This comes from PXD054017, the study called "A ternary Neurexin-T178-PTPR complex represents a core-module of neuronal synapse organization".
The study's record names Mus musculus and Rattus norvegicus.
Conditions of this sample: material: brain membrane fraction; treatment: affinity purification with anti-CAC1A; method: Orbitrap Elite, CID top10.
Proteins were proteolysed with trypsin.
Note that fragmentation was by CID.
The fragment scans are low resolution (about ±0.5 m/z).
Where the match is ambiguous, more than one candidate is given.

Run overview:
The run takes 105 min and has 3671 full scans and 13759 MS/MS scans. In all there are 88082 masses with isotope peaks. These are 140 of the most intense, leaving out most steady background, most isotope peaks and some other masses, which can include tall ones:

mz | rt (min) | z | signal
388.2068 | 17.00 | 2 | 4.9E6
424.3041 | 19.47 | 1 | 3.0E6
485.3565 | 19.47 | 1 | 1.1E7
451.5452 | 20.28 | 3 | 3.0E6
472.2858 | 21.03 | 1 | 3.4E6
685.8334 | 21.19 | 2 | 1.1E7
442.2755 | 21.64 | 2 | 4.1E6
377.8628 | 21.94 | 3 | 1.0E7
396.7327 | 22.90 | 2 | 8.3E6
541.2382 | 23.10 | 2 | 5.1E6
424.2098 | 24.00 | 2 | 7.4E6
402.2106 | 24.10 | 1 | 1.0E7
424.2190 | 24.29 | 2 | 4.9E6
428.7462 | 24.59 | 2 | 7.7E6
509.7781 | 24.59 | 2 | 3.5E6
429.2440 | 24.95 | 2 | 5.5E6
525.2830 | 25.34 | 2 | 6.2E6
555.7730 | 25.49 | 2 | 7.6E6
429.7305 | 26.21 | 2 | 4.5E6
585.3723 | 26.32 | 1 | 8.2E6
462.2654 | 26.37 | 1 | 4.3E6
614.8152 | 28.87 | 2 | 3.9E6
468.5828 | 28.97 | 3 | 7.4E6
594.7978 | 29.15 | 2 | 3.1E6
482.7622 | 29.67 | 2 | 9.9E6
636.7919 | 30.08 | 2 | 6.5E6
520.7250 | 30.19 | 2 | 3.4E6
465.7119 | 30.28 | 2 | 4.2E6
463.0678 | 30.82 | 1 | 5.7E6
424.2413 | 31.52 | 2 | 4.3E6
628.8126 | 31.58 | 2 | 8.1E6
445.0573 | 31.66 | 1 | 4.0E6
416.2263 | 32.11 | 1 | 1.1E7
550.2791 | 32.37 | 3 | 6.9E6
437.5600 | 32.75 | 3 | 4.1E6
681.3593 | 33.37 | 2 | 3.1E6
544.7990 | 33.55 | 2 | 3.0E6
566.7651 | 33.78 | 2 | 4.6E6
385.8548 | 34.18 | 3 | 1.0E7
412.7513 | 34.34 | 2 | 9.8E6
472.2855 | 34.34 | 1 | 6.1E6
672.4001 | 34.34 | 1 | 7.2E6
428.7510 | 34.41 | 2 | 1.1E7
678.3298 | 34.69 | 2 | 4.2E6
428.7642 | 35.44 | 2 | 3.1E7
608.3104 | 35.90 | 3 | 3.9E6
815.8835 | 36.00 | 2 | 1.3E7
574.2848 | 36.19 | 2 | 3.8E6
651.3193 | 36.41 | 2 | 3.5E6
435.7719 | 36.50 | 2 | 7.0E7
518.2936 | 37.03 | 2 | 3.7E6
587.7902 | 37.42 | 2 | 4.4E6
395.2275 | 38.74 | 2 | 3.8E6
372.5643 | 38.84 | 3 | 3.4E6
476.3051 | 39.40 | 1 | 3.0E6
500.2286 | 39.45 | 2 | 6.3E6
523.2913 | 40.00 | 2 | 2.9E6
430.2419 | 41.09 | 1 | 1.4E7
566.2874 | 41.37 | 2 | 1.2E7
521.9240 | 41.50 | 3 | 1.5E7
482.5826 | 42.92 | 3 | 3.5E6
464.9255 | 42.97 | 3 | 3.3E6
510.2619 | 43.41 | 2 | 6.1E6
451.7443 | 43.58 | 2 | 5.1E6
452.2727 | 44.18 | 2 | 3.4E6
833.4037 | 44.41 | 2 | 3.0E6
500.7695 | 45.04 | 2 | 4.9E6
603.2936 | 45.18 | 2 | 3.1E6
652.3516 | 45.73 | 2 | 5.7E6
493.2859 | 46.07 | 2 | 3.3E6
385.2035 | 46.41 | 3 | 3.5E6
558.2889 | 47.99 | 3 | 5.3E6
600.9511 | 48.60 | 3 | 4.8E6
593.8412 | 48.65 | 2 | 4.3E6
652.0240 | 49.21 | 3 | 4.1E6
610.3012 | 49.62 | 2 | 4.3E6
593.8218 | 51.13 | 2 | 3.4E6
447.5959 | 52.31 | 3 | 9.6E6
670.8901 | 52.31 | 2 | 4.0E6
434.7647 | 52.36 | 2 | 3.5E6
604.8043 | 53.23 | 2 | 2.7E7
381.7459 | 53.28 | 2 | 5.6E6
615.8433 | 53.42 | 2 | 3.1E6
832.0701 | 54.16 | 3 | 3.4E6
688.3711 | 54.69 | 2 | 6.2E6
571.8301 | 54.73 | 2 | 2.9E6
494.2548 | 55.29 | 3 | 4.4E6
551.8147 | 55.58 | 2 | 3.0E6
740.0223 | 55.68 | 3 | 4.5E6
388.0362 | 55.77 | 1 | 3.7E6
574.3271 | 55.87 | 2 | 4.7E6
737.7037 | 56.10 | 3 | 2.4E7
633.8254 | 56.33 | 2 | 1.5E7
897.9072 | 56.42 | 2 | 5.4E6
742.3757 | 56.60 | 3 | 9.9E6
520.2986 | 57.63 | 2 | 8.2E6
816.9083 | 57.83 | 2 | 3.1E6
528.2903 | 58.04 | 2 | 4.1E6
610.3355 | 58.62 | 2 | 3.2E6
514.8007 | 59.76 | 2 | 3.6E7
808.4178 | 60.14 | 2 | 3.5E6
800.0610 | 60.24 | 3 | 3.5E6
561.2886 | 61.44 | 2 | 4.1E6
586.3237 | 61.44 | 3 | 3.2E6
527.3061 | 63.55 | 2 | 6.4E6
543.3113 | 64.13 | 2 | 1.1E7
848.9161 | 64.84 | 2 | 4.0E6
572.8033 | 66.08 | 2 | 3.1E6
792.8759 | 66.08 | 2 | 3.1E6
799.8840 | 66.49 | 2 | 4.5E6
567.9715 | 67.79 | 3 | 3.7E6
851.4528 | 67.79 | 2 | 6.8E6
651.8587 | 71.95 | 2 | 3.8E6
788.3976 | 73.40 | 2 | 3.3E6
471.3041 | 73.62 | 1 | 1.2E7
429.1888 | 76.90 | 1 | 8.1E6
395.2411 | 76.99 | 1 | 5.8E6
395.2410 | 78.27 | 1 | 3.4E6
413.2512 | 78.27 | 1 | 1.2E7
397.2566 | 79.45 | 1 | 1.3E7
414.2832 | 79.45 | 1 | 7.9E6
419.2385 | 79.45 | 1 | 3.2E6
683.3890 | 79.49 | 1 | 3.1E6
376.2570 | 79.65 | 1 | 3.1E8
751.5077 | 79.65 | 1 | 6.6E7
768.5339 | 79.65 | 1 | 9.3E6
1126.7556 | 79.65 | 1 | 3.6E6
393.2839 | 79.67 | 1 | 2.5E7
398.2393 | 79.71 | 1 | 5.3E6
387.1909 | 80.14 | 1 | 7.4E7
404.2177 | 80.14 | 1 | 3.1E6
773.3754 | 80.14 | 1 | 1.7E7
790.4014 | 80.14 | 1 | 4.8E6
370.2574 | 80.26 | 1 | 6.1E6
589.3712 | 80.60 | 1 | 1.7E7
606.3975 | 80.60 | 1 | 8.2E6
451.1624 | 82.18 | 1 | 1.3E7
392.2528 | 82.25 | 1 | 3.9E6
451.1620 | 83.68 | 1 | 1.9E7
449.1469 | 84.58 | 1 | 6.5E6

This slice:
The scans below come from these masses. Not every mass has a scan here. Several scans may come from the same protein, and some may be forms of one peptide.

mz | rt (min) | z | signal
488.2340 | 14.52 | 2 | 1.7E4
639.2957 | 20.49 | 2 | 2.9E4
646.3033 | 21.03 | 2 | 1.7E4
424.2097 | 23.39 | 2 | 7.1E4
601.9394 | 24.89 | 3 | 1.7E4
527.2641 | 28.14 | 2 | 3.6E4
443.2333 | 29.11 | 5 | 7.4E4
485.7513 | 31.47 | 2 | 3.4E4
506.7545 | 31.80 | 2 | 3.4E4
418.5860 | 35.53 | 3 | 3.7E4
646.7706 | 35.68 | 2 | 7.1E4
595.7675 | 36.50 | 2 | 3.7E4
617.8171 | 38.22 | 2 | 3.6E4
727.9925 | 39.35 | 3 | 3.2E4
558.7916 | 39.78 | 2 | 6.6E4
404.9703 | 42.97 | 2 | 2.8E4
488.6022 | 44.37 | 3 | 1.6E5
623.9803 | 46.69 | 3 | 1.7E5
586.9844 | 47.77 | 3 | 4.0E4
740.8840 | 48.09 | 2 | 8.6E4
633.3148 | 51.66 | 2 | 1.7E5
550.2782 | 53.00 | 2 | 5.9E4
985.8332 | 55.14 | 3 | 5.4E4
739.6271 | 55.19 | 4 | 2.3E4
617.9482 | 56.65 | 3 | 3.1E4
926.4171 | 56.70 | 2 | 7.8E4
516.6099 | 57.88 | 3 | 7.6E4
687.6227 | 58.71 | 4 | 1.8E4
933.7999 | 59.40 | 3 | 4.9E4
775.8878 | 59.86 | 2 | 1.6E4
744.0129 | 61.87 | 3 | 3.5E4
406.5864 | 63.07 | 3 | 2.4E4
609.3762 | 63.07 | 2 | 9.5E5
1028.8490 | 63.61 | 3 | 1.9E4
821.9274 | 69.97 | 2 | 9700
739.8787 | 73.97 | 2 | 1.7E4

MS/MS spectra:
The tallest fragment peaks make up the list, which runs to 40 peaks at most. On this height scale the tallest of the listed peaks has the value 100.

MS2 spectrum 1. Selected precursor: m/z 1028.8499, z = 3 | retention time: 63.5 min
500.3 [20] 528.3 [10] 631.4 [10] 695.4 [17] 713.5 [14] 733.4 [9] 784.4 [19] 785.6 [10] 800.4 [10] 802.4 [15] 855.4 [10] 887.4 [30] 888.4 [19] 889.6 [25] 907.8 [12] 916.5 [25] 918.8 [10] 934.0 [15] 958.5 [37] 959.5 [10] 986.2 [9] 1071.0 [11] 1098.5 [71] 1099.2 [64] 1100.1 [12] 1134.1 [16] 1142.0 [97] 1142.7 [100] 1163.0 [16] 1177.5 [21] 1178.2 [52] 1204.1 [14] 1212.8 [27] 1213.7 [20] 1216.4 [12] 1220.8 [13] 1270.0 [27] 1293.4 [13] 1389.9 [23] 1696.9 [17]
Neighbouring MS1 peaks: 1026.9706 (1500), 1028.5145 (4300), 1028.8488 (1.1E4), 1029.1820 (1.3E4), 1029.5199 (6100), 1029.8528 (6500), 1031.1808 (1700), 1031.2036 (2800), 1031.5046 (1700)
Ions assigned: 500.3 -> y4+, 800.4 -> y7+, 887.4 -> y8+, 958.5 -> y9+, 916.5 -> y17++, 1098.5 -> y21++, 1142.0 -> y22++, 1177.5 -> y23++, 1270.0 -> y25++, 802.4 -> b9+, 889.6 -> b10+, 1696.9 -> b18+, 1293.4 -> b27++, 1204.1 -> y24-H2O++, 713.5 -> b8-H2O+, 784.4 -> b9-H2O+ or b17++, 888.4 -> y8+ 13C, 959.5 -> y9+ 13C
Putative peptide: TMATAALAASPAPVSNLQ[Deamidated]GPYLASGDQPLDR [0.25]; or TMATAALAASPAPVSN[Deamidated]LQGPYLASGDQPLDR [0.25]; or TMATAALAASPAPVSNLQGPYLASGDQPLDR with an M+1 precursor [0.20]; or TMATAALAASPAPVSNLQGPYLASGDQ[Deamidated]PLDR [0.10]

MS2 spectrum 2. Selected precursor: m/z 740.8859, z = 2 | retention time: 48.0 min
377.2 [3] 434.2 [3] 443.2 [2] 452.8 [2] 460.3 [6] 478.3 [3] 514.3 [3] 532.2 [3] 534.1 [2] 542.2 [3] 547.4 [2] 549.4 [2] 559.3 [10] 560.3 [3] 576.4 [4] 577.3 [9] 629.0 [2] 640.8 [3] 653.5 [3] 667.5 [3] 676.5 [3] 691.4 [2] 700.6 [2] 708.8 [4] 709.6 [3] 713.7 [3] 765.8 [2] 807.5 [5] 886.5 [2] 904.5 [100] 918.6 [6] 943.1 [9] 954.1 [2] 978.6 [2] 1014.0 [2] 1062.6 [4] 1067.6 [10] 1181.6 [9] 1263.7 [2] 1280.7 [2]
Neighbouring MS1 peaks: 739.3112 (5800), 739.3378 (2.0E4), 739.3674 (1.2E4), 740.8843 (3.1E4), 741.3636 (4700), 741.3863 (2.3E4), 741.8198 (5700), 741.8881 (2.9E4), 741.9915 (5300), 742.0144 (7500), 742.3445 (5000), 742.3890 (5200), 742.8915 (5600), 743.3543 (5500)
Ions assigned: 434.2 -> y4+, 547.4 -> y5+, 807.5 -> y7+, 904.5 -> y8+, 1067.6 -> y9+, 1181.6 -> y10+, 640.8 -> y11++, 577.3 -> b5+, 886.5 -> y8-H2O+, 559.3 -> b5-H2O+
Putative peptide: VTVNYPPYISEAK [0.99]

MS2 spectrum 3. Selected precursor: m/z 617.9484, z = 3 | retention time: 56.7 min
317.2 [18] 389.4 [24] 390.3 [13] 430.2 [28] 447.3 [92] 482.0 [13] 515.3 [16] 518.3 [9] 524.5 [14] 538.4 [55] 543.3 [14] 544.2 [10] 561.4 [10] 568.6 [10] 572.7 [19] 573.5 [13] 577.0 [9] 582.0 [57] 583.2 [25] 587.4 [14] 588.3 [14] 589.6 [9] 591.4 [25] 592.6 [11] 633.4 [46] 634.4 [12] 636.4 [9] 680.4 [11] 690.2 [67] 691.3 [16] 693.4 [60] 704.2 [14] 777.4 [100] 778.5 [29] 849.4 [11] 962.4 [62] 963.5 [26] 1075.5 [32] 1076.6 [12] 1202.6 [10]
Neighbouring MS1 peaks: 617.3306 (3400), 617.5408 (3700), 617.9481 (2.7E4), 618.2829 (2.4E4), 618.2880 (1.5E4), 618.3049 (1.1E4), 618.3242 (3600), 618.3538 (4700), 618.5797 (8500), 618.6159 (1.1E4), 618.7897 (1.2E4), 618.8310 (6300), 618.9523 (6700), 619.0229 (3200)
Ions assigned: 690.2 -> y6+, 777.4 -> y7+, 849.4 -> b7+, 962.4 -> b8+, 482.0 -> b8++, 1075.5 -> b9+, 538.4 -> b9++, 582.0 -> b10++, 518.3 -> y4-H2O+, 572.7 -> b10-H2O++, 389.4 -> y7++ or y3-H2O+, 691.3 -> y6+ 13C, 778.5 -> y7+ 13C, 963.5 -> b8+ 13C, 1076.6 -> b9+ 13C
Putative peptide: [Acetyl]-ASC[Carbamidomethyl]DRGC[Carbamidomethyl]LLSPGEIM[Oxidation]K [0.85]

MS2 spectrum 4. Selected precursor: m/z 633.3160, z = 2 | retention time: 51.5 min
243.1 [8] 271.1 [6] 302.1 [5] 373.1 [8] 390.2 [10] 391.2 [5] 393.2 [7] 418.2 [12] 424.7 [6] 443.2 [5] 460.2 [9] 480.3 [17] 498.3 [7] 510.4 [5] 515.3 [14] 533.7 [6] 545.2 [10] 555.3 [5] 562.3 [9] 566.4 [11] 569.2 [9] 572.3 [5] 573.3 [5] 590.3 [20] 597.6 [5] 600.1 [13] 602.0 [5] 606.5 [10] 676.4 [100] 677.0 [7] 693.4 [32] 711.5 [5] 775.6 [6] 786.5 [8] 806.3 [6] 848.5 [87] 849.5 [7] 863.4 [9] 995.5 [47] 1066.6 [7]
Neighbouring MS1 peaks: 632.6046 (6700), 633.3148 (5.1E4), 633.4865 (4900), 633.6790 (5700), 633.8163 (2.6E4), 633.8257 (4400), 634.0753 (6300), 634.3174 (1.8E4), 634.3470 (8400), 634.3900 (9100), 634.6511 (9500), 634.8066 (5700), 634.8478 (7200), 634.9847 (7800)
Ions assigned: 393.2 -> y3+, 480.3 -> y4+, 676.4 -> y6+, 848.5 -> y7+, 424.7 -> y7++, 995.5 -> y8+, 498.3 -> y8++, 1066.6 -> y9+, 569.2 -> y10++, 271.1 -> b4+, 418.2 -> b5+, 590.3 -> b6+, 786.5 -> b8+, 572.3 -> b6-H2O+, 243.1 -> a4+, 390.2 -> a5+, 562.3 -> y5-NH3+ or a6+, 849.5 -> y7+ 13C
Putative peptide: AGAAFD[Carbamidomethyl]PVSFAR [0.90]

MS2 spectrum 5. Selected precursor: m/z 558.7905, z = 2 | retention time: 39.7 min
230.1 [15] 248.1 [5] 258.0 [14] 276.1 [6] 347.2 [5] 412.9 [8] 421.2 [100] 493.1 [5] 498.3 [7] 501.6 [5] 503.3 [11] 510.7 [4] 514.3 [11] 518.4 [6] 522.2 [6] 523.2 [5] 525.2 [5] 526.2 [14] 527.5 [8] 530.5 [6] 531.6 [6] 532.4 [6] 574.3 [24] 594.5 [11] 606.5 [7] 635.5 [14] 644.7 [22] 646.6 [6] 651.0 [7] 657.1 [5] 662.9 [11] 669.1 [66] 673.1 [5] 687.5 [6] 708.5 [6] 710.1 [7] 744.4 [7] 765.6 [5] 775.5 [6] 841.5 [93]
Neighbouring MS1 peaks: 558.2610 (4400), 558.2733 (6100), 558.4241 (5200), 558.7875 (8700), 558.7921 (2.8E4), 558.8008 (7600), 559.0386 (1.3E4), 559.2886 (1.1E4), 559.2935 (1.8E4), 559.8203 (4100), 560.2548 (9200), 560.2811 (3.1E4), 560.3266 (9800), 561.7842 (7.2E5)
Ions assigned: 503.3 -> y4+, 574.3 -> y5+, 687.5 -> y6+, 744.4 -> y7+, 841.5 -> y8+, 421.2 -> y8++, 276.1 -> b2+, 258.0 -> b2-H2O+, 525.2 -> b5-H2O+, 526.2 -> b5-NH3+, 248.1 -> a2+
Putative peptide: QFPGLAQEAR [0.99]

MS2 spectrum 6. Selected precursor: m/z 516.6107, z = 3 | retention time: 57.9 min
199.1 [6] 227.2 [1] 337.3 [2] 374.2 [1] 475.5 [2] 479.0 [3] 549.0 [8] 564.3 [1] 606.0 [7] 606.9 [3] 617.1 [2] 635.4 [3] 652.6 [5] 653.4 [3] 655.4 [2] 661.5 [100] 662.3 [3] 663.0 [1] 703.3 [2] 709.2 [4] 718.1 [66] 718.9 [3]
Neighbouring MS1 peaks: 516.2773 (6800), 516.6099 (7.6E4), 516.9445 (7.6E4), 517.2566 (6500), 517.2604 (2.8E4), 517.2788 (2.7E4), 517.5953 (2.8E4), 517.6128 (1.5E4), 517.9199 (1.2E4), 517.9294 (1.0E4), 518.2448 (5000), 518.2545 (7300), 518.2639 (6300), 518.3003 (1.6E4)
Ions assigned: 475.5 -> y8++, 549.0 -> y9++, 661.5 -> y11++, 718.1 -> y12++, 479.0 -> y12+++, 227.2 -> b2+, 635.4 -> b11-H2O++, 199.1 -> a2+
Putative peptide: LLQD[Dehydrated]FFNGKELNK [0.25]; or LLQDFFNGKE[Dehydrated]LNK [0.10]
Too few site-determining ions to place the modification firmly.

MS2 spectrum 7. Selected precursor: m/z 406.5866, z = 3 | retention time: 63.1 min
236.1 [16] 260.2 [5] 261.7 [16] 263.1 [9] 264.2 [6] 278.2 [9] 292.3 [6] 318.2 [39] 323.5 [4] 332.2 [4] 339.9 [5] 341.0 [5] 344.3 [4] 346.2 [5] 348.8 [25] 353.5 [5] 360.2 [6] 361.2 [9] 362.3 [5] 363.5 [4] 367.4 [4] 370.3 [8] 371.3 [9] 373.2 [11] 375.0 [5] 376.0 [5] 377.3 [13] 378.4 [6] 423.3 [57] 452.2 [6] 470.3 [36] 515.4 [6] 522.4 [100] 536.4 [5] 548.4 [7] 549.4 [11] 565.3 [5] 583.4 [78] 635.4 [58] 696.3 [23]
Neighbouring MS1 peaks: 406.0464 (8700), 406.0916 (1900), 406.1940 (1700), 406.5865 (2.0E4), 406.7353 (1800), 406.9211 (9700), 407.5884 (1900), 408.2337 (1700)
Ions assigned: 260.2 -> y2+, 423.3 -> y3+, 522.4 -> y4+, 261.7 -> y4++, 635.4 -> y5+, 318.2 -> y5++, 375.0 -> y6++, 515.4 -> y9++, 373.2 -> b4+, 470.3 -> b5+, 236.1 -> b5++, 583.4 -> b6+, 292.3 -> b6++, 696.3 -> b7+, 348.8 -> b7++, 536.4 -> b10++, 565.3 -> b6-H2O+
Putative peptide: TSLAPIIVYIK [0.99]

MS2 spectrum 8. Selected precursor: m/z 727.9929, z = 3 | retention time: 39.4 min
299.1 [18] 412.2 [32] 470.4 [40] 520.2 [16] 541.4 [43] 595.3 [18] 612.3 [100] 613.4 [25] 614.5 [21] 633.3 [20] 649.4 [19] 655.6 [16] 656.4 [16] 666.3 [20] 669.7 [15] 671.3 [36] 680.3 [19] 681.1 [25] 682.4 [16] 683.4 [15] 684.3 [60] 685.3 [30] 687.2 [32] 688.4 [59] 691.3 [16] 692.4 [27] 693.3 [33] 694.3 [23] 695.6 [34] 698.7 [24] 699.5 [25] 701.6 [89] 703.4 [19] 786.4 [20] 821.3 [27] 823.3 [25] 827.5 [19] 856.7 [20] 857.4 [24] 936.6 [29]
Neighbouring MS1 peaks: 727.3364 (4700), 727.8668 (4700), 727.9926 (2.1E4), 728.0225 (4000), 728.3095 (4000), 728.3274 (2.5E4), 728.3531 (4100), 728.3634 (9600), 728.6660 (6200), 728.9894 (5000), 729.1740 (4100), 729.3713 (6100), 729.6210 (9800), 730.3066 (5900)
Ions assigned: 470.4 -> y4+, 541.4 -> y5+, 612.3 -> y6+, 680.3 -> y13++, 823.3 -> b7+, 821.3 -> b15++, 666.3 -> a6+, 613.4 -> y6+ 13C
Putative peptide: EQSGEYEC[Propionamide]SASNDVAAPVVR [0.35]

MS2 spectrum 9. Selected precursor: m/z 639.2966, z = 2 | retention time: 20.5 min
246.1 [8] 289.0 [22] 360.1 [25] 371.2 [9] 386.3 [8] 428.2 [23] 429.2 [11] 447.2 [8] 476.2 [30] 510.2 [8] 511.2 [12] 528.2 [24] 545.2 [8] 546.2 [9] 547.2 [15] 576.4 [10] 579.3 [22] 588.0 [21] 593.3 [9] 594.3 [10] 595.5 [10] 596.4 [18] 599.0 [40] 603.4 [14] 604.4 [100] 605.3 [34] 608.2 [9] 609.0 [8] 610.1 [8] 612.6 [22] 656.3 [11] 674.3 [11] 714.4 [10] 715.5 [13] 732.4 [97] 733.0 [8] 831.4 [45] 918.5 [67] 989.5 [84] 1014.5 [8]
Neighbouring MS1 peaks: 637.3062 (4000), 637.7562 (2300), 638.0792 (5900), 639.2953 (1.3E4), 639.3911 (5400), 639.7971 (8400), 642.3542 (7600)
Ions assigned: 246.1 -> y2+, 476.2 -> y4+, 547.2 -> y5+, 604.4 -> y6+, 732.4 -> y7+, 831.4 -> y8+, 918.5 -> y9+, 989.5 -> y10+, 289.0 -> b2+, 360.1 -> b3+, 447.2 -> b4+, 546.2 -> b5+, 674.3 -> b6+, 528.2 -> b5-H2O+, 656.3 -> b6-H2O+, 1014.5 -> b10-H2O+, 605.3 -> y6+ 13C
Putative peptide: C[Carbamidomethyl]QASVQGATEAR [0.99]

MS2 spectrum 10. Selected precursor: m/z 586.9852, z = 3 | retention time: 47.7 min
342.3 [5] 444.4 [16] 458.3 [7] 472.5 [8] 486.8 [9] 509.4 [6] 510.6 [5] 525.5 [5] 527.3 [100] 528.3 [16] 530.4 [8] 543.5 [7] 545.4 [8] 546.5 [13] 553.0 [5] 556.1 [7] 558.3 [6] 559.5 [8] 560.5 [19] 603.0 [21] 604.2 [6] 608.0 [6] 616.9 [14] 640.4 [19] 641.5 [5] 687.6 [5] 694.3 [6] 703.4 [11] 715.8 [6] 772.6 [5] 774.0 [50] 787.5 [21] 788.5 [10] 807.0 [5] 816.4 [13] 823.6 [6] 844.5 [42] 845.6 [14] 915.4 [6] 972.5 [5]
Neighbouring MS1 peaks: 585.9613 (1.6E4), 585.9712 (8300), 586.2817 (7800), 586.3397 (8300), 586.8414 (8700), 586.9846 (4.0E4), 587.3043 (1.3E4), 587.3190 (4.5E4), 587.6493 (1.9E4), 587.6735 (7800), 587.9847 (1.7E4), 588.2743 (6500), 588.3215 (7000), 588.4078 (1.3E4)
Ions assigned: 640.4 -> y6+, 787.5 -> y7+, 844.5 -> y8+, 472.5 -> y9++, 774.0 -> y14++, 823.6 -> y15++, 816.4 -> b7+, 915.4 -> b8+, 458.3 -> b8++, 972.5 -> b9+, 486.8 -> b9++, 560.5 -> b10++, 807.0 -> b15++, 527.3 -> y5+ or b5+, 616.9 -> y11++ or b11++, 641.5 -> y6+ 13C, 788.5 -> y7+ 13C, 845.6 -> y8+ 13C
Putative peptide: LVKEGC[Carbamidomethyl]EVGFIPSPVK [0.99]

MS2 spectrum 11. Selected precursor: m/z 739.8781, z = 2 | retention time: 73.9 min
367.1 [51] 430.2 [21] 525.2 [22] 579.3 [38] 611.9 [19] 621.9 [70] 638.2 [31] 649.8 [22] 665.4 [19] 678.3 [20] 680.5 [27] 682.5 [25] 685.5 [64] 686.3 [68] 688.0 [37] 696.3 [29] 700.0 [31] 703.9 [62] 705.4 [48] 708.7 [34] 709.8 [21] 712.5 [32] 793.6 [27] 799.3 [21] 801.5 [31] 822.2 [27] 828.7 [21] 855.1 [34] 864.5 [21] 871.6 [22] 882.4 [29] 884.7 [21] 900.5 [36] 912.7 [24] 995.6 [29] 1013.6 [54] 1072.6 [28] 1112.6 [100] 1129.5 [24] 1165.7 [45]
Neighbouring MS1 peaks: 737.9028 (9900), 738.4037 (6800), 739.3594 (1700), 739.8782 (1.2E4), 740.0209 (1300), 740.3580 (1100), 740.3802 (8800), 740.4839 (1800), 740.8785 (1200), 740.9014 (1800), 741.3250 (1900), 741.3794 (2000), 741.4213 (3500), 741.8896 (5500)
Ions assigned: 367.1 -> y3+, 579.3 -> y5+, 678.3 -> y6+, 793.6 -> y7+, 864.5 -> y8+, 1165.7 -> y11+, 686.3 -> b7+, 801.5 -> b8+, 900.5 -> b9+, 1013.6 -> b10+, 1112.6 -> b11+, 995.6 -> b10-H2O+
Putative peptide: SLLGPFADVLVC[Carbamidomethyl]ST [0.99]

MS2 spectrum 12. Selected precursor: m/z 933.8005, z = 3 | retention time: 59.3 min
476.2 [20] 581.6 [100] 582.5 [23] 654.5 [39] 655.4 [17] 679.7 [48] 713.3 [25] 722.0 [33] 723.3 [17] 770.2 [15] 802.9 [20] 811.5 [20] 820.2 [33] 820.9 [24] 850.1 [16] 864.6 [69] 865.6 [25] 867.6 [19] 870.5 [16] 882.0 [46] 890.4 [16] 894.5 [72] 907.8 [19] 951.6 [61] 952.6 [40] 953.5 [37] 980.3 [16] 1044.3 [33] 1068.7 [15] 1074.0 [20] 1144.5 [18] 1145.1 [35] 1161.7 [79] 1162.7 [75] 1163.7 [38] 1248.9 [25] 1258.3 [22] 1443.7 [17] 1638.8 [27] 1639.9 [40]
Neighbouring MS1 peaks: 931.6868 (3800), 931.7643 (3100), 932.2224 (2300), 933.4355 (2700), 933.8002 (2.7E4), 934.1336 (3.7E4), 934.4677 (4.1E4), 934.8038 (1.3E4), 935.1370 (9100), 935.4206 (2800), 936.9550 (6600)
Ions assigned: 654.5 -> y6+, 864.6 -> y8+, 951.6 -> y9+, 1161.7 -> y11+, 581.6 -> y11++, 679.7 -> y13++, 723.3 -> y14++, 1044.3 -> y20++, 1144.5 -> y22++, 722.0 -> b15++, 1638.8 -> b17+, 820.2 -> b17++, 1074.0 -> b22++, 713.3 -> b8+ or b15-H2O++, 770.2 -> b16++ or b9+, 655.4 -> y6+ 13C, 865.6 -> y8+ 13C, 952.6 -> y9+ 13C
Putative peptide: ASGAPEAEGPLSC[Carbamidomethyl]QSPVPISPLPTPSPR [0.90]

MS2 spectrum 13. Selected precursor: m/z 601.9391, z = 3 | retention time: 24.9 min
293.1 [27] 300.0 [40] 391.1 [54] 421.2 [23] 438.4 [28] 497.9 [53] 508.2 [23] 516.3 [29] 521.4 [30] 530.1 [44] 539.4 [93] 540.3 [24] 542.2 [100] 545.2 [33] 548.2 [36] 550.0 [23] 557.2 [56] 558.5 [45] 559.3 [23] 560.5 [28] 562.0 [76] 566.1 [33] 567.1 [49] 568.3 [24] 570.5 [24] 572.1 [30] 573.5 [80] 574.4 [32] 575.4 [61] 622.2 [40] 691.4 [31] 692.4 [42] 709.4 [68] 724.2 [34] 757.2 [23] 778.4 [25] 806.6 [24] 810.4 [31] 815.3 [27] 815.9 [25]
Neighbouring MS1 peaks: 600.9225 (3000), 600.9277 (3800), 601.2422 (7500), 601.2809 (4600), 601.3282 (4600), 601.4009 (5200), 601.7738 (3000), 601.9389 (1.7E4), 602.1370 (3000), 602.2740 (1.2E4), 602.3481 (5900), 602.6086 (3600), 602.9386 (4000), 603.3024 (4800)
Ions assigned: 421.2 -> y3+, 508.2 -> y4+, 622.2 -> y5+, 709.4 -> y6+, 810.4 -> y7+, 557.2 -> y10++, 691.4 -> b7+, 778.4 -> b8+, 497.9 -> b10++, 548.2 -> b11++, 692.4 -> b14++, 438.4 -> b9-H2O++, 806.6 -> b16-H2O++, 815.3 -> b16++ or y16-H2O++
Putative peptide: RSDGSTSSDTTSNSFVR [0.99]

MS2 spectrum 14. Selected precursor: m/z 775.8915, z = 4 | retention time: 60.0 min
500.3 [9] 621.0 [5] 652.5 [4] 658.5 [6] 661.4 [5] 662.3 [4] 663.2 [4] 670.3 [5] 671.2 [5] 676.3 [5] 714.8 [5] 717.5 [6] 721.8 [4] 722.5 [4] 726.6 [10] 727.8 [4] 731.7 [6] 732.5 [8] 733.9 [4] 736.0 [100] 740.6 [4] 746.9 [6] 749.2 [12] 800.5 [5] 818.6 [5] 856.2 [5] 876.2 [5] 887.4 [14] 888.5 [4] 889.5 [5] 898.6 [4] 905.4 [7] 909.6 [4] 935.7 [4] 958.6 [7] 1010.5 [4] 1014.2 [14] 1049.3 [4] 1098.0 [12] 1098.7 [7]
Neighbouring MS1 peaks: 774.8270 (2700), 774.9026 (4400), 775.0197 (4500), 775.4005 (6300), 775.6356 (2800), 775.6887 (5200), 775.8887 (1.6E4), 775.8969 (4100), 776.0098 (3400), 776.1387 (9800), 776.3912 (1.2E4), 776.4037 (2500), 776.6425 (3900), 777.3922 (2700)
Ions assigned: 500.3 -> y4+, 887.4 -> y8+, 958.6 -> y9+, 1014.2 -> y19++, 676.3 -> b7+, 818.6 -> b9+, 905.4 -> b10+, 736.0 -> b16++, 1098.0 -> y21++ or b23-H2O++, 888.5 -> y8+ 13C
Putative peptide: TM[Oxidation]ATAALAASPAPVSNLQGPYLASGDQPLDR with an M+1 precursor [0.90]

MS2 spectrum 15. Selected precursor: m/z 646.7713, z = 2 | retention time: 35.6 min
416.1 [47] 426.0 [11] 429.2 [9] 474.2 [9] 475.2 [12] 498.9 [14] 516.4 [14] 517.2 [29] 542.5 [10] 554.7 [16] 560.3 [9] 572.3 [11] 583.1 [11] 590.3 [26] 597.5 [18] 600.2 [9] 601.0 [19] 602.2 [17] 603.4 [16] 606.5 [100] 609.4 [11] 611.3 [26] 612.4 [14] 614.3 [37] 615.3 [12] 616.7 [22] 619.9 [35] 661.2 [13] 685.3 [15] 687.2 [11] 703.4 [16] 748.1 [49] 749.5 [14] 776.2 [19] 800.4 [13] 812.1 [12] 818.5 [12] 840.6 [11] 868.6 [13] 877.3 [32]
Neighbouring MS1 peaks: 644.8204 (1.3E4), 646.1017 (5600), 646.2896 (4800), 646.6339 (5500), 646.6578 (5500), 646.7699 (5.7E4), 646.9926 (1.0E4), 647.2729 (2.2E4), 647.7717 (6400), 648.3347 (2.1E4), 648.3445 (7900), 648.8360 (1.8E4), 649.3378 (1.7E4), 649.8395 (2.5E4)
Ions assigned: 416.1 -> y4+, 517.2 -> y5+, 703.4 -> y7+, 475.2 -> b4+, 590.3 -> b5+, 661.2 -> b6+, 776.2 -> b7+, 877.3 -> b8+, 685.3 -> y7-H2O+, 800.4 -> y8-H2O+
Putative peptide: [Gln->pyro-Glu]-QDTFDADTPGSR [0.90]

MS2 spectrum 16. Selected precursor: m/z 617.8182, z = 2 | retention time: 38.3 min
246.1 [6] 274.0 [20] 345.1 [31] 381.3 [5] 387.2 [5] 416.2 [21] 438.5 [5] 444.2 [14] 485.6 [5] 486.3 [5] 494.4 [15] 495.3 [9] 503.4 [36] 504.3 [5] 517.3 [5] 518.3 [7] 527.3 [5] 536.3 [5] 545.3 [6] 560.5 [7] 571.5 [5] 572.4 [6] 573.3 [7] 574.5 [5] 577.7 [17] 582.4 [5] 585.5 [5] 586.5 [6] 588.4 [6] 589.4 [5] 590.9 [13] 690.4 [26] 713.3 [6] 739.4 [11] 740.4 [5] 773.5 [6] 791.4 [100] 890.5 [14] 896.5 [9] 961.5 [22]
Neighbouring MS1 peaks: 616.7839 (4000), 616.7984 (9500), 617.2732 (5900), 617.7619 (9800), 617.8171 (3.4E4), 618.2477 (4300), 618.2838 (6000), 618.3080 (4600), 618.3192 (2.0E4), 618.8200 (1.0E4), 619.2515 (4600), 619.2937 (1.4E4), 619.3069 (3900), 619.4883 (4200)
Ions assigned: 503.4 -> y5+, 791.4 -> y7+, 890.5 -> y8+, 961.5 -> y9+, 274.0 -> b3+, 345.1 -> b4+, 444.2 -> b5+, 773.5 -> y7-H2O+, 246.1 -> a3+, 416.2 -> a5+, 504.3 -> y5+ 13C
Putative peptide: MAAAVC[Carbamidomethyl]KAGISR [0.90]

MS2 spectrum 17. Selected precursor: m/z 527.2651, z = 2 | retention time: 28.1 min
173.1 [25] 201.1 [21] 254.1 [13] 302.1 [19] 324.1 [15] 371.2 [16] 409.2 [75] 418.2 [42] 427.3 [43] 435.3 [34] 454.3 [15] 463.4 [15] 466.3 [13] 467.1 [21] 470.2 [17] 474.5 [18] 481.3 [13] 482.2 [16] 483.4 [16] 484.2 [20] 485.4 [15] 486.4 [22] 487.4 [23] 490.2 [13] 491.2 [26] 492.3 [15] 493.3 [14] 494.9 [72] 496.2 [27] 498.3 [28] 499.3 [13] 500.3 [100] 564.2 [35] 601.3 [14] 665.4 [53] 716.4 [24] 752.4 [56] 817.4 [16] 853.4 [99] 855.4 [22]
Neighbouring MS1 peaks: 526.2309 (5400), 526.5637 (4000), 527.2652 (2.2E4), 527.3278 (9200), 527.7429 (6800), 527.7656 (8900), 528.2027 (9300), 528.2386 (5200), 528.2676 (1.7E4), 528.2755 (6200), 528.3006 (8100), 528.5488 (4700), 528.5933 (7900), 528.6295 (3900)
Ions assigned: 435.3 -> y3+, 564.2 -> y4+, 665.4 -> y5+, 752.4 -> y6+, 853.4 -> y7+, 427.3 -> y7++, 201.1 -> b2+, 302.1 -> b3+, 490.2 -> b5+, 371.2 -> b4-H2O+, 601.3 -> b6-H2O+, 173.1 -> a2+, 418.2 -> y3-NH3+ or y7-H2O++
Putative peptide: SLTSTEIM[Oxidation]R [0.99]

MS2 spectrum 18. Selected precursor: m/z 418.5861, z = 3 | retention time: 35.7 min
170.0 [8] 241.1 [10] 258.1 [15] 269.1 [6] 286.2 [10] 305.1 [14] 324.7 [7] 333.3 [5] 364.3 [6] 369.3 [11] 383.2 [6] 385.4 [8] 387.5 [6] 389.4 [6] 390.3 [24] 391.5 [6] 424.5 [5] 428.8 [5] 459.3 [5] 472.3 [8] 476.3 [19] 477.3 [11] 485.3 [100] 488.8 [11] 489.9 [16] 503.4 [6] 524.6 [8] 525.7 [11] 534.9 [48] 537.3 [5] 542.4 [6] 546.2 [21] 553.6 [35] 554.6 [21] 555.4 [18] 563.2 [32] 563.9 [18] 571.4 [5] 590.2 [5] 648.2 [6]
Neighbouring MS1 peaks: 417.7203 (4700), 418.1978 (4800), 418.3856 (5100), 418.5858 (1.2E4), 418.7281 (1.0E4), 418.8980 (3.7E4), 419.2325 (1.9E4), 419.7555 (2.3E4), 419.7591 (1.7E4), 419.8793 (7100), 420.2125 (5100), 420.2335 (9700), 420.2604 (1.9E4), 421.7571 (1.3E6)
Ions assigned: 553.6 -> y4+, 369.3 -> y6++, 489.9 -> y8++, 563.2 -> y9++, 389.4 -> b3+, 258.1 -> b2-H2O+, 286.2 -> b5-NH3++ or b5-H2O++
Putative peptide: KFLQAIHQLR [0.99]

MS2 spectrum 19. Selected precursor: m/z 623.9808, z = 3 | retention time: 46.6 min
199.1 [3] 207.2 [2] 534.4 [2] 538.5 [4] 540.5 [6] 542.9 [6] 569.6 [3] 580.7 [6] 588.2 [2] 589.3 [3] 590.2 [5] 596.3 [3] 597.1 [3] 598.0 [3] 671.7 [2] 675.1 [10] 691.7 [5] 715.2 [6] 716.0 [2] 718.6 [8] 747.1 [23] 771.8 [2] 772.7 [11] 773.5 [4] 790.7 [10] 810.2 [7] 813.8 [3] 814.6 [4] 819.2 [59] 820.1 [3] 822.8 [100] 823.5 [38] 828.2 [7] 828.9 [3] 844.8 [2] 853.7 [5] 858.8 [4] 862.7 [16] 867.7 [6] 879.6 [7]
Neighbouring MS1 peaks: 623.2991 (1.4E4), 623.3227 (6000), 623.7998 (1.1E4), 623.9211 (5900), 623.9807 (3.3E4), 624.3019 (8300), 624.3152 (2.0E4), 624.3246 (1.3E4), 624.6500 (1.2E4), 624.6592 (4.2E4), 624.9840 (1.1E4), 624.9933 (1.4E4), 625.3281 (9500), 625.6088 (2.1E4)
Ions assigned: 589.3 -> y5+, 771.8 -> y13++, 822.8 -> y14++, 199.1 -> a2+
Putative peptide: LITNSEEIAFYN[Deamidated]GNKR [0.40]; or LITNSEEIAFYNGN[Deamidated]KR [0.10]
Too few site-determining ions to place the modification firmly.

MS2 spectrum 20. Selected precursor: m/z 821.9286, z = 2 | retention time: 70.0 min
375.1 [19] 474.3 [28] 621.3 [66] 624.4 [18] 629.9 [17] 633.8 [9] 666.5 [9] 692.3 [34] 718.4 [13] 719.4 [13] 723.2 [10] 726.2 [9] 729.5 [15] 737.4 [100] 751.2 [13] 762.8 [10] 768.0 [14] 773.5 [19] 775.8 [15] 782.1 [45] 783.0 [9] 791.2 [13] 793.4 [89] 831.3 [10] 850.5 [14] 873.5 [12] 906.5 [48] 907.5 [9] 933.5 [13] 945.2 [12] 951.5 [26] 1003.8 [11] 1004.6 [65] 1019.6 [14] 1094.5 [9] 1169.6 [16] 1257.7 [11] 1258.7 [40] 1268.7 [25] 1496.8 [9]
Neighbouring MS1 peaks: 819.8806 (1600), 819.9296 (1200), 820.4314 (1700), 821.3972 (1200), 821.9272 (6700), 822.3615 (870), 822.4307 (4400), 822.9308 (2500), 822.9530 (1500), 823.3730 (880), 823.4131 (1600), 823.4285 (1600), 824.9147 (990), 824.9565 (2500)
Ions assigned: 375.1 -> y3+, 474.3 -> y4+, 621.3 -> y5+, 692.3 -> y6+, 793.4 -> y7+, 906.5 -> y8+, 1019.6 -> y9+, 624.4 -> b5+, 737.4 -> b6+, 850.5 -> b7+, 951.5 -> b8+, 1169.6 -> b10+, 1268.7 -> b11+, 1257.7 -> y11-H2O+, 1258.7 -> y11-NH3+, 719.4 -> b6-H2O+, 933.5 -> b8-H2O+, 1004.6 -> b9-H2O+, 907.5 -> y8+ 13C
Putative peptide: [Gln->pyro-Glu]-QQQQQLLTAFVEAR [0.99]

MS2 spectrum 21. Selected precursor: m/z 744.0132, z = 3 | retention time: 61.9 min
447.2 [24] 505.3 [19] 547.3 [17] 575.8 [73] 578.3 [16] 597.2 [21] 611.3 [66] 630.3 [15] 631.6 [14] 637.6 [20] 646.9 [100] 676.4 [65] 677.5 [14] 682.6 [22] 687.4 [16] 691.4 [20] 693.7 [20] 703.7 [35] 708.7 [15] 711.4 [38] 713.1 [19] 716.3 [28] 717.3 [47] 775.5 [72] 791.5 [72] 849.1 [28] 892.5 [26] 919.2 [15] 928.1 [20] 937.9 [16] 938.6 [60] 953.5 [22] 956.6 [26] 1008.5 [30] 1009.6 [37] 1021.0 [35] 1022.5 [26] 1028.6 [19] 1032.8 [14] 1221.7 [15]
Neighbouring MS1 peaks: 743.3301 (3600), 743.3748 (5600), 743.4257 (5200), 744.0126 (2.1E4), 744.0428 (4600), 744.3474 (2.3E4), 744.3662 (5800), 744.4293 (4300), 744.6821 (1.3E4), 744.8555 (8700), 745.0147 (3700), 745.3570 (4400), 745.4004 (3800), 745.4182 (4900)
Ions assigned: 676.4 -> y6+, 791.5 -> y7+, 938.6 -> y8+, 1009.6 -> y9+, 505.3 -> y9++, 711.4 -> y14++, 775.5 -> y16++, 849.1 -> y17++, 892.5 -> y18++, 928.1 -> y19++, 956.6 -> y20++, 1021.0 -> y21++, 447.2 -> b4+, 1022.5 -> b10+, 547.3 -> b11++, 575.8 -> b12++, 1221.7 -> b13+, 611.3 -> b13++, 646.9 -> b14++, 1028.6 -> b21++, 919.2 -> y19-H2O++ or b19++, 677.5 -> y6+ 13C
Putative peptide: [Acetyl]-M[Oxidation]EGASFGAGRAGAAFDPVSFAR [0.99]

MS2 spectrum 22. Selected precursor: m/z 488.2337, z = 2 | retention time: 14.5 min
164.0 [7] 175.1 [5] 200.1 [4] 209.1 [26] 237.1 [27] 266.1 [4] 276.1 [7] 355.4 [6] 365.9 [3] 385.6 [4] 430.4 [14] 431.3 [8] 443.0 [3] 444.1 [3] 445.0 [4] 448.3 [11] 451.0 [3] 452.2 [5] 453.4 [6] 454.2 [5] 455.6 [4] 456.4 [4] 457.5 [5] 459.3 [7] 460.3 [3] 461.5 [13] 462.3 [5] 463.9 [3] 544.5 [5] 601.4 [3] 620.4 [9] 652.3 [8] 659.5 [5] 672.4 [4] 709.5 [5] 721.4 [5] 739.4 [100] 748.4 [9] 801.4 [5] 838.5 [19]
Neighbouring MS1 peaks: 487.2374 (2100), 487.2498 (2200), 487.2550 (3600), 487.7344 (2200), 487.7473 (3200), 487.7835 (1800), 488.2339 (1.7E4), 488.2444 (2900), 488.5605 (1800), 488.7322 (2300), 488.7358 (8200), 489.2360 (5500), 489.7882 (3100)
Ions assigned: 175.1 -> y1+, 652.3 -> y5+, 739.4 -> y6+, 838.5 -> y7+, 237.1 -> b2+, 601.4 -> b5+, 672.4 -> b6+, 801.4 -> b7+, 721.4 -> y6-H2O+, 209.1 -> a2+, 459.3 -> a4+
Putative peptide: HVSYNAER [0.99]

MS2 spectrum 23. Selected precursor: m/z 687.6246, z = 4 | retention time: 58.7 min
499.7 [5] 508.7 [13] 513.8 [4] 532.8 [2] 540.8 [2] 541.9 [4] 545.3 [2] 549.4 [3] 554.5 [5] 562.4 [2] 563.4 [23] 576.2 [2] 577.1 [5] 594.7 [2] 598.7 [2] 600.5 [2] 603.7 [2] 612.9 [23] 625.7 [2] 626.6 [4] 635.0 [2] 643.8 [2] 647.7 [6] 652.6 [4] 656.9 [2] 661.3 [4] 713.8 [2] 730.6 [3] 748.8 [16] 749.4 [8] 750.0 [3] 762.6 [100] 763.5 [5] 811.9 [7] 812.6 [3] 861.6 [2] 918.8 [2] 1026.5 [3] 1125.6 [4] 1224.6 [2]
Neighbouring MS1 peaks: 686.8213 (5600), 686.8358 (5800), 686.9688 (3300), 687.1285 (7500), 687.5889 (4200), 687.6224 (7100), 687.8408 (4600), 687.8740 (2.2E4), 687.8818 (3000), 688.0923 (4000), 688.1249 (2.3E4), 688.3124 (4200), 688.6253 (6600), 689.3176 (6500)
Ions assigned: 713.8 -> y7+, 762.6 -> y14++, 508.7 -> y14+++, 554.5 -> b5+, 748.8 -> b7+, 1026.5 -> b9+, 1125.6 -> b10+, 563.4 -> b10++, 612.9 -> b11++, 730.6 -> b7-H2O+
Putative peptide: STEHVPPYDVVPSM[Oxidation]RPIILVGPSLK [0.90]

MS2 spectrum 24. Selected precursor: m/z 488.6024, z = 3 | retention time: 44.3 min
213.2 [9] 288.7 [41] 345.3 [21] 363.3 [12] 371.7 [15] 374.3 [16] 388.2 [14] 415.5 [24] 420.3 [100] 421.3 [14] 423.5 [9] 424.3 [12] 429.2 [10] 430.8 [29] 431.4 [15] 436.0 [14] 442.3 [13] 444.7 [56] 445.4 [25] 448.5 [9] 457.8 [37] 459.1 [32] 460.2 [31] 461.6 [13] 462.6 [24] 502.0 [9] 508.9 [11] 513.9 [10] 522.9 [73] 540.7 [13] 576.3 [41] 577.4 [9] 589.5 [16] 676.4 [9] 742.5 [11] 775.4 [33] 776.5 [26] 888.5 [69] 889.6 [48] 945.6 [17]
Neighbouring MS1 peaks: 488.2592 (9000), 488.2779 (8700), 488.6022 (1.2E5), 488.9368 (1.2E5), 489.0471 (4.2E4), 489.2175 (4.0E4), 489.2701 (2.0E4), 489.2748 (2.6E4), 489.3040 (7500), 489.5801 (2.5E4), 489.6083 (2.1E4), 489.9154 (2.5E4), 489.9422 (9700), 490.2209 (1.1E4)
Ions assigned: 363.3 -> y3+, 420.3 -> y4+, 576.3 -> y6+, 288.7 -> y6++, 345.3 -> y7++, 508.9 -> y10++, 676.4 -> b6+, 775.4 -> b7+, 388.2 -> b7++, 888.5 -> b8+, 444.7 -> b8++, 522.9 -> b10++, 436.0 -> b8-H2O++, 513.9 -> b10-H2O++, 421.3 -> y4+ 13C, 889.6 -> b8+ 13C
Putative peptide: S[Dehydrated]QIHDIVLVGGSTR [0.80]; or SQIHD[Dehydrated]IVLVGGSTR [0.05]
Too few site-determining ions to place the modification firmly.

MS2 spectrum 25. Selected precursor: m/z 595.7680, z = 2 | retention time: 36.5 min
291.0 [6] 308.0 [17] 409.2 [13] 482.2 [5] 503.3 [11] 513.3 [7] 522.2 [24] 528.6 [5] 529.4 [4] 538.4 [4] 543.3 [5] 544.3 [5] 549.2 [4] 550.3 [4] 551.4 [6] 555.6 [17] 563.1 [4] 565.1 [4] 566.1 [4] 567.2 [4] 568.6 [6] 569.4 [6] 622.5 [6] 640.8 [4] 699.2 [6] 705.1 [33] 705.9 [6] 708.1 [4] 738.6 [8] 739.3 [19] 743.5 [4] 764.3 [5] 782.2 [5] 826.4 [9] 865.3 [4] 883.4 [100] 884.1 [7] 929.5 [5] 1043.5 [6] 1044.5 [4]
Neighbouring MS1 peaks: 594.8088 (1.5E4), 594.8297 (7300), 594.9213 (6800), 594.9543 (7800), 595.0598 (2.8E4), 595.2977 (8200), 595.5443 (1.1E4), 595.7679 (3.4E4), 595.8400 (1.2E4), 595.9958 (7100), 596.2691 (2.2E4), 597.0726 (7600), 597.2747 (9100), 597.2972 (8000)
Ions assigned: 409.2 -> y3+, 739.3 -> y6+, 826.4 -> y7+, 883.4 -> y8+, 1043.5 -> y9+, 308.0 -> b2+, 782.2 -> b7+, 865.3 -> y8-H2O+, 764.3 -> b7-H2O+, 522.2 -> y4+ or y9++
Putative peptide: FC[Carbamidomethyl]GSC[Carbamidomethyl]GIYVK [0.99]

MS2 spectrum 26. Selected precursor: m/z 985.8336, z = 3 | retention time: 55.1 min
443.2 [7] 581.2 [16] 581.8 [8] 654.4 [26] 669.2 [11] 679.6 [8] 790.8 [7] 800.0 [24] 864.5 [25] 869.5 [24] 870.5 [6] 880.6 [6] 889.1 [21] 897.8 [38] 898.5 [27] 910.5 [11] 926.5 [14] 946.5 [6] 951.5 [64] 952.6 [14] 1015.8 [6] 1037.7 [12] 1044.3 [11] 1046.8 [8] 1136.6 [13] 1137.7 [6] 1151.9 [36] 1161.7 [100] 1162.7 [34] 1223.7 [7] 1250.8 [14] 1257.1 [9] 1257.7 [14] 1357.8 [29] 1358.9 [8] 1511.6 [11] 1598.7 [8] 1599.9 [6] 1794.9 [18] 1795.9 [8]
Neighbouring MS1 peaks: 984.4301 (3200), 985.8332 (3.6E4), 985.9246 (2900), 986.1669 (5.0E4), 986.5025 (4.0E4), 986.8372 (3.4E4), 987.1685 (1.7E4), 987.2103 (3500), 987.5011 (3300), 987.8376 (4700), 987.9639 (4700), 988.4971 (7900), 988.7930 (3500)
Relative to scan 12, this peptide measures about 156.10 Da heavier. The peaks in common include that scan's y6+, y8+, y9+, y11+, y11++, y13++ and y20++. Moved by the same mass, divided by the ion's charge: scan 12's b15++ to 800.0 (b16++ here), b17+ to 1794.9 (b18+ here), b17++ to 897.8 (b18++ here), b22++ to 1151.9 (b23++ here).
Ions assigned: 654.4 -> y6+, 864.5 -> y8+, 951.5 -> y9+, 1161.7 -> y11+, 581.2 -> y11++, 1357.8 -> y13+, 679.6 -> y13++, 910.5 -> y17++, 1015.8 -> y19++, 1044.3 -> y20++, 1257.1 -> y24++, 443.2 -> b5+, 669.2 -> b7+, 869.5 -> b9+, 926.5 -> b10+, 1136.6 -> b12+, 1223.7 -> b13+, 1511.6 -> b15+, 1598.7 -> b16+, 800.0 -> b16++, 1794.9 -> b18+, 897.8 -> b18++, 946.5 -> b19++, 1046.8 -> b21++, 1151.9 -> b23++, 1250.8 -> b25++, 790.8 -> b16-H2O++, 889.1 -> b18-H2O++, 1037.7 -> b21-H2O++, 870.5 -> b9+ 13C, 952.6 -> y9+ 13C, 1137.7 -> b12+ 13C, 1162.7 -> y11+ 13C, 1358.9 -> y13+ 13C, 1795.9 -> b18+ 13C
Putative peptide: RASGAPEAEGPLSC[Carbamidomethyl]QSPVPISPLPTPSPR [0.99]

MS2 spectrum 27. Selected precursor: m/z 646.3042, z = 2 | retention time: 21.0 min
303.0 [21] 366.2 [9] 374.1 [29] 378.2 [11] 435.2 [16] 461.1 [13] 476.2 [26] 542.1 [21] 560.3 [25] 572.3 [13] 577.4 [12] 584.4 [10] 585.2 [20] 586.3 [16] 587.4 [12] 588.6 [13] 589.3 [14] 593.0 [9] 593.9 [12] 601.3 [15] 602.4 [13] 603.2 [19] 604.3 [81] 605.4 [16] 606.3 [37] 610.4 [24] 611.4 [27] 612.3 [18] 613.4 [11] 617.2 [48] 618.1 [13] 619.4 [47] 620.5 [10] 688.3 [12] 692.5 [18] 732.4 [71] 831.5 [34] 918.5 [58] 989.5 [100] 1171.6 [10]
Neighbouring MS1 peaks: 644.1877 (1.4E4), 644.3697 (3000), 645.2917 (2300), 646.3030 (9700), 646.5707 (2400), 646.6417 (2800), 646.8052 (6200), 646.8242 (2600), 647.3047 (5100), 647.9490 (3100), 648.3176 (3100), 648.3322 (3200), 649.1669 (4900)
Relative to scan 9, this peptide measures about 14.02 Da heavier. Recurring here: scan 9's y4+, y6+, y7+, y8+, y9+ and y10+. Shifted by that mass: that scan's b2+ to 303.0, b3+ to 374.1, b4+ to 461.1, b5+ to 560.3, b6+ to 688.3.
Ions assigned: 476.2 -> y4+, 604.3 -> y6+, 732.4 -> y7+, 831.5 -> y8+, 918.5 -> y9+, 989.5 -> y10+, 303.0 -> b2+, 374.1 -> b3+, 461.1 -> b4+, 560.3 -> b5+, 688.3 -> b6+, 605.4 -> y6+ 13C
Putative peptide: C[Propionamide]QASVQGATEAR [0.70]

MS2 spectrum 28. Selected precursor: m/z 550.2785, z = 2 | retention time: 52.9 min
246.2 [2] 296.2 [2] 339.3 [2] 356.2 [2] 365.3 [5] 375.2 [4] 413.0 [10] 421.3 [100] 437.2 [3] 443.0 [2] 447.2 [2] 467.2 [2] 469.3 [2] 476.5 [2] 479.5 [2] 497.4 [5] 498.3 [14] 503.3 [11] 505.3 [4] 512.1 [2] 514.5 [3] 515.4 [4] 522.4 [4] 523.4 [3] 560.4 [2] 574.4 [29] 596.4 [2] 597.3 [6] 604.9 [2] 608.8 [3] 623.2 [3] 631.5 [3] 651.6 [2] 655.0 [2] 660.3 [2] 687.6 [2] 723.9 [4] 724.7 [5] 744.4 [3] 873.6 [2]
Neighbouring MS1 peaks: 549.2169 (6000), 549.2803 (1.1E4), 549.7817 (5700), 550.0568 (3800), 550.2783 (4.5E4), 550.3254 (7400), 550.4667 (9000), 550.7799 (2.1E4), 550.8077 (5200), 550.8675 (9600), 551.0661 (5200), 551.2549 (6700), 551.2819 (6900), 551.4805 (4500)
Against scan 5, this peptide measures about 17.02 Da lighter. The peaks in common include scan 5's y4+, y5+, y7+ and y8++.
Ions assigned: 246.2 -> y2+, 375.2 -> y3+, 503.3 -> y4+, 574.4 -> y5+, 744.4 -> y7+, 421.3 -> y8++, 356.2 -> b3+, 597.3 -> b6+, 498.3 -> a5+, 413.0 -> b4+ or y8-NH3++
Putative peptide: [Gln->pyro-Glu]-QFPGLAQEAR [0.99]

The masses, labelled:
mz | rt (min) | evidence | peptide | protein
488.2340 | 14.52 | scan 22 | HVSYNAER | Kcnn2
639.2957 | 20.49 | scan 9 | C[Carbamidomethyl]QASVQGATEAR | Pomgnt2
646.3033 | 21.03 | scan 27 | C[Propionamide]QASVQGATEAR (uncertain) | Pomgnt2, if the peptide is right
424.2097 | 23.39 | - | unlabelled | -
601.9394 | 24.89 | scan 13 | RSDGSTSSDTTSNSFVR | Cacnb1
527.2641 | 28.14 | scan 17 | SLTSTEIM[Oxidation]R | Dzank1
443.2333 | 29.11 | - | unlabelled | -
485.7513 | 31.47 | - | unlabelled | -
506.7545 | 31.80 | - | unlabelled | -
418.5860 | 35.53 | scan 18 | KFLQAIHQLR | Kcnn2 (or a close relative)
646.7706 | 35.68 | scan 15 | [Gln->pyro-Glu]-QDTFDADTPGSR | Cacnb1
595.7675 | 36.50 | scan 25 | FC[Carbamidomethyl]GSC[Carbamidomethyl]GIYVK | Dzank1
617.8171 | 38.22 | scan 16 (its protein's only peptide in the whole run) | MAAAVC[Carbamidomethyl]KAGISR | RCG38334, isoform CRA_a (A6KTG5) (rests on one peptide)
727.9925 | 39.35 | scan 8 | EQSGEYEC[Propionamide]SASNDVAAPVVR (only a guess) | Ntm, if the peptide is right
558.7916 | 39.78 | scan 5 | QFPGLAQEAR | Pomgnt2
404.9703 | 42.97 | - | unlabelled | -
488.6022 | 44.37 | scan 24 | S[Dehydrated]QIHDIVLVGGSTR (site uncertain) | Hspa8
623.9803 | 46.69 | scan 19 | LITNSEEIAFYN[Deamidated]GNKR (only a guess) | Abcd3, if the peptide is right
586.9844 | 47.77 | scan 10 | LVKEGC[Carbamidomethyl]EVGFIPSPVK | Cacnb1
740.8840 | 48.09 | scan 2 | VTVNYPPYISEAK | Ntm
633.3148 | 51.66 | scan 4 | AGAAFD[Carbamidomethyl]PVSFAR | Syngr3
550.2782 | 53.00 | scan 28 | [Gln->pyro-Glu]-QFPGLAQEAR | Pomgnt2
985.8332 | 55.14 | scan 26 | RASGAPEAEGPLSC[Carbamidomethyl]QSPVPISPLPTPSPR | Camk2b
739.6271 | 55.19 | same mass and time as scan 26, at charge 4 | RASGAPEAEGPLSC[Carbamidomethyl]QSPVPISPLPTPSPR | Camk2b
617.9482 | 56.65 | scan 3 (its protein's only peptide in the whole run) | [Acetyl]-ASC[Carbamidomethyl]DRGC[Carbamidomethyl]LLSPGEIM[Oxidation]K | Jade1 (rests on one peptide)
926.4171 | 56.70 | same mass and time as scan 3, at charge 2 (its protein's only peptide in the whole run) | [Acetyl]-ASC[Carbamidomethyl]DRGC[Carbamidomethyl]LLSPGEIM[Oxidation]K | Jade1 (rests on one peptide)
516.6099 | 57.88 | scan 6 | LLQD[Dehydrated]FFNGKELNK (only a guess) | Hspa8 (or a close relative), if the peptide is right
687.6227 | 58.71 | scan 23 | STEHVPPYDVVPSM[Oxidation]RPIILVGPSLK | Cacnb1
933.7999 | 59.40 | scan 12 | ASGAPEAEGPLSC[Carbamidomethyl]QSPVPISPLPTPSPR | Camk2b
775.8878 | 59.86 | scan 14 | TM[Oxidation]ATAALAASPAPVSNLQGPYLASGDQPLDR with an M+1 precursor | Cacnb1
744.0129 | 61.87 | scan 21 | [Acetyl]-M[Oxidation]EGASFGAGRAGAAFDPVSFAR | Syngr3
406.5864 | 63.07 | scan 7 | TSLAPIIVYIK | Cacnb1
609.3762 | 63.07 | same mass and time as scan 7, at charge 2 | TSLAPIIVYIK | Cacnb1
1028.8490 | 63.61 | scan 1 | TMATAALAASPAPVSNLQ[Deamidated]GPYLASGDQPLDR (only a guess) | Cacnb1, if the peptide is right
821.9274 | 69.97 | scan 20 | [Gln->pyro-Glu]-QQQQQLLTAFVEAR | Kcnn3
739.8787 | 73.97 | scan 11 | SLLGPFADVLVC[Carbamidomethyl]ST | Pomgnt2

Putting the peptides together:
- Scans 4 and 21: 2 peptides of Synaptogyrin-3 (Syngr3, Q8R191, Mus musculus). These scans cover residues 1-22 of its 229 residues.
- Scans 5, 9, 11 and 28: 3 peptides of Protein O-linked-mannose beta-1,4-N-acetylglucosaminyltransferase 2 (Pomgnt2, Q8BW41, Mus musculus). These scans cover residues 181-190, 490-501 and 567-580 of its 580 residues. Scan 27 may belong here too.
- Scans 7, 10, 13, 14, 15 and 23: 6 peptides of Voltage-dependent L-type calcium channel subunit beta-1 (Cacnb1, Q8R3Z5, Mus musculus). These scans cover residues 40-56, 149-164, 216-240, 335-345, 427-457 and 497-508 of its 597 residues. Scan 1 may belong here too.
- Scans 12 and 26: 2 peptides of calcium/calmodulin-dependent protein kinase (Camk2b, Q5SVJ0, Mus musculus). These scans cover residues 421-449 of its 666 residues.
- Scans 17 and 25: 2 peptides of Double zinc ribbon and ankyrin repeat-containing protein 1 (Dzank1, Q8C008, Mus musculus). These scans cover residues 212-220 and 402-411 of its 778 residues.
- Scans 18 and 22: 2 peptides of Small conductance calcium-activated potassium channel protein 2 (Kcnn2, P58390, Mus musculus). These scans cover residues 714-723 and 810-817 of its 839 residues. 1 of the peptides could also come from a close relative.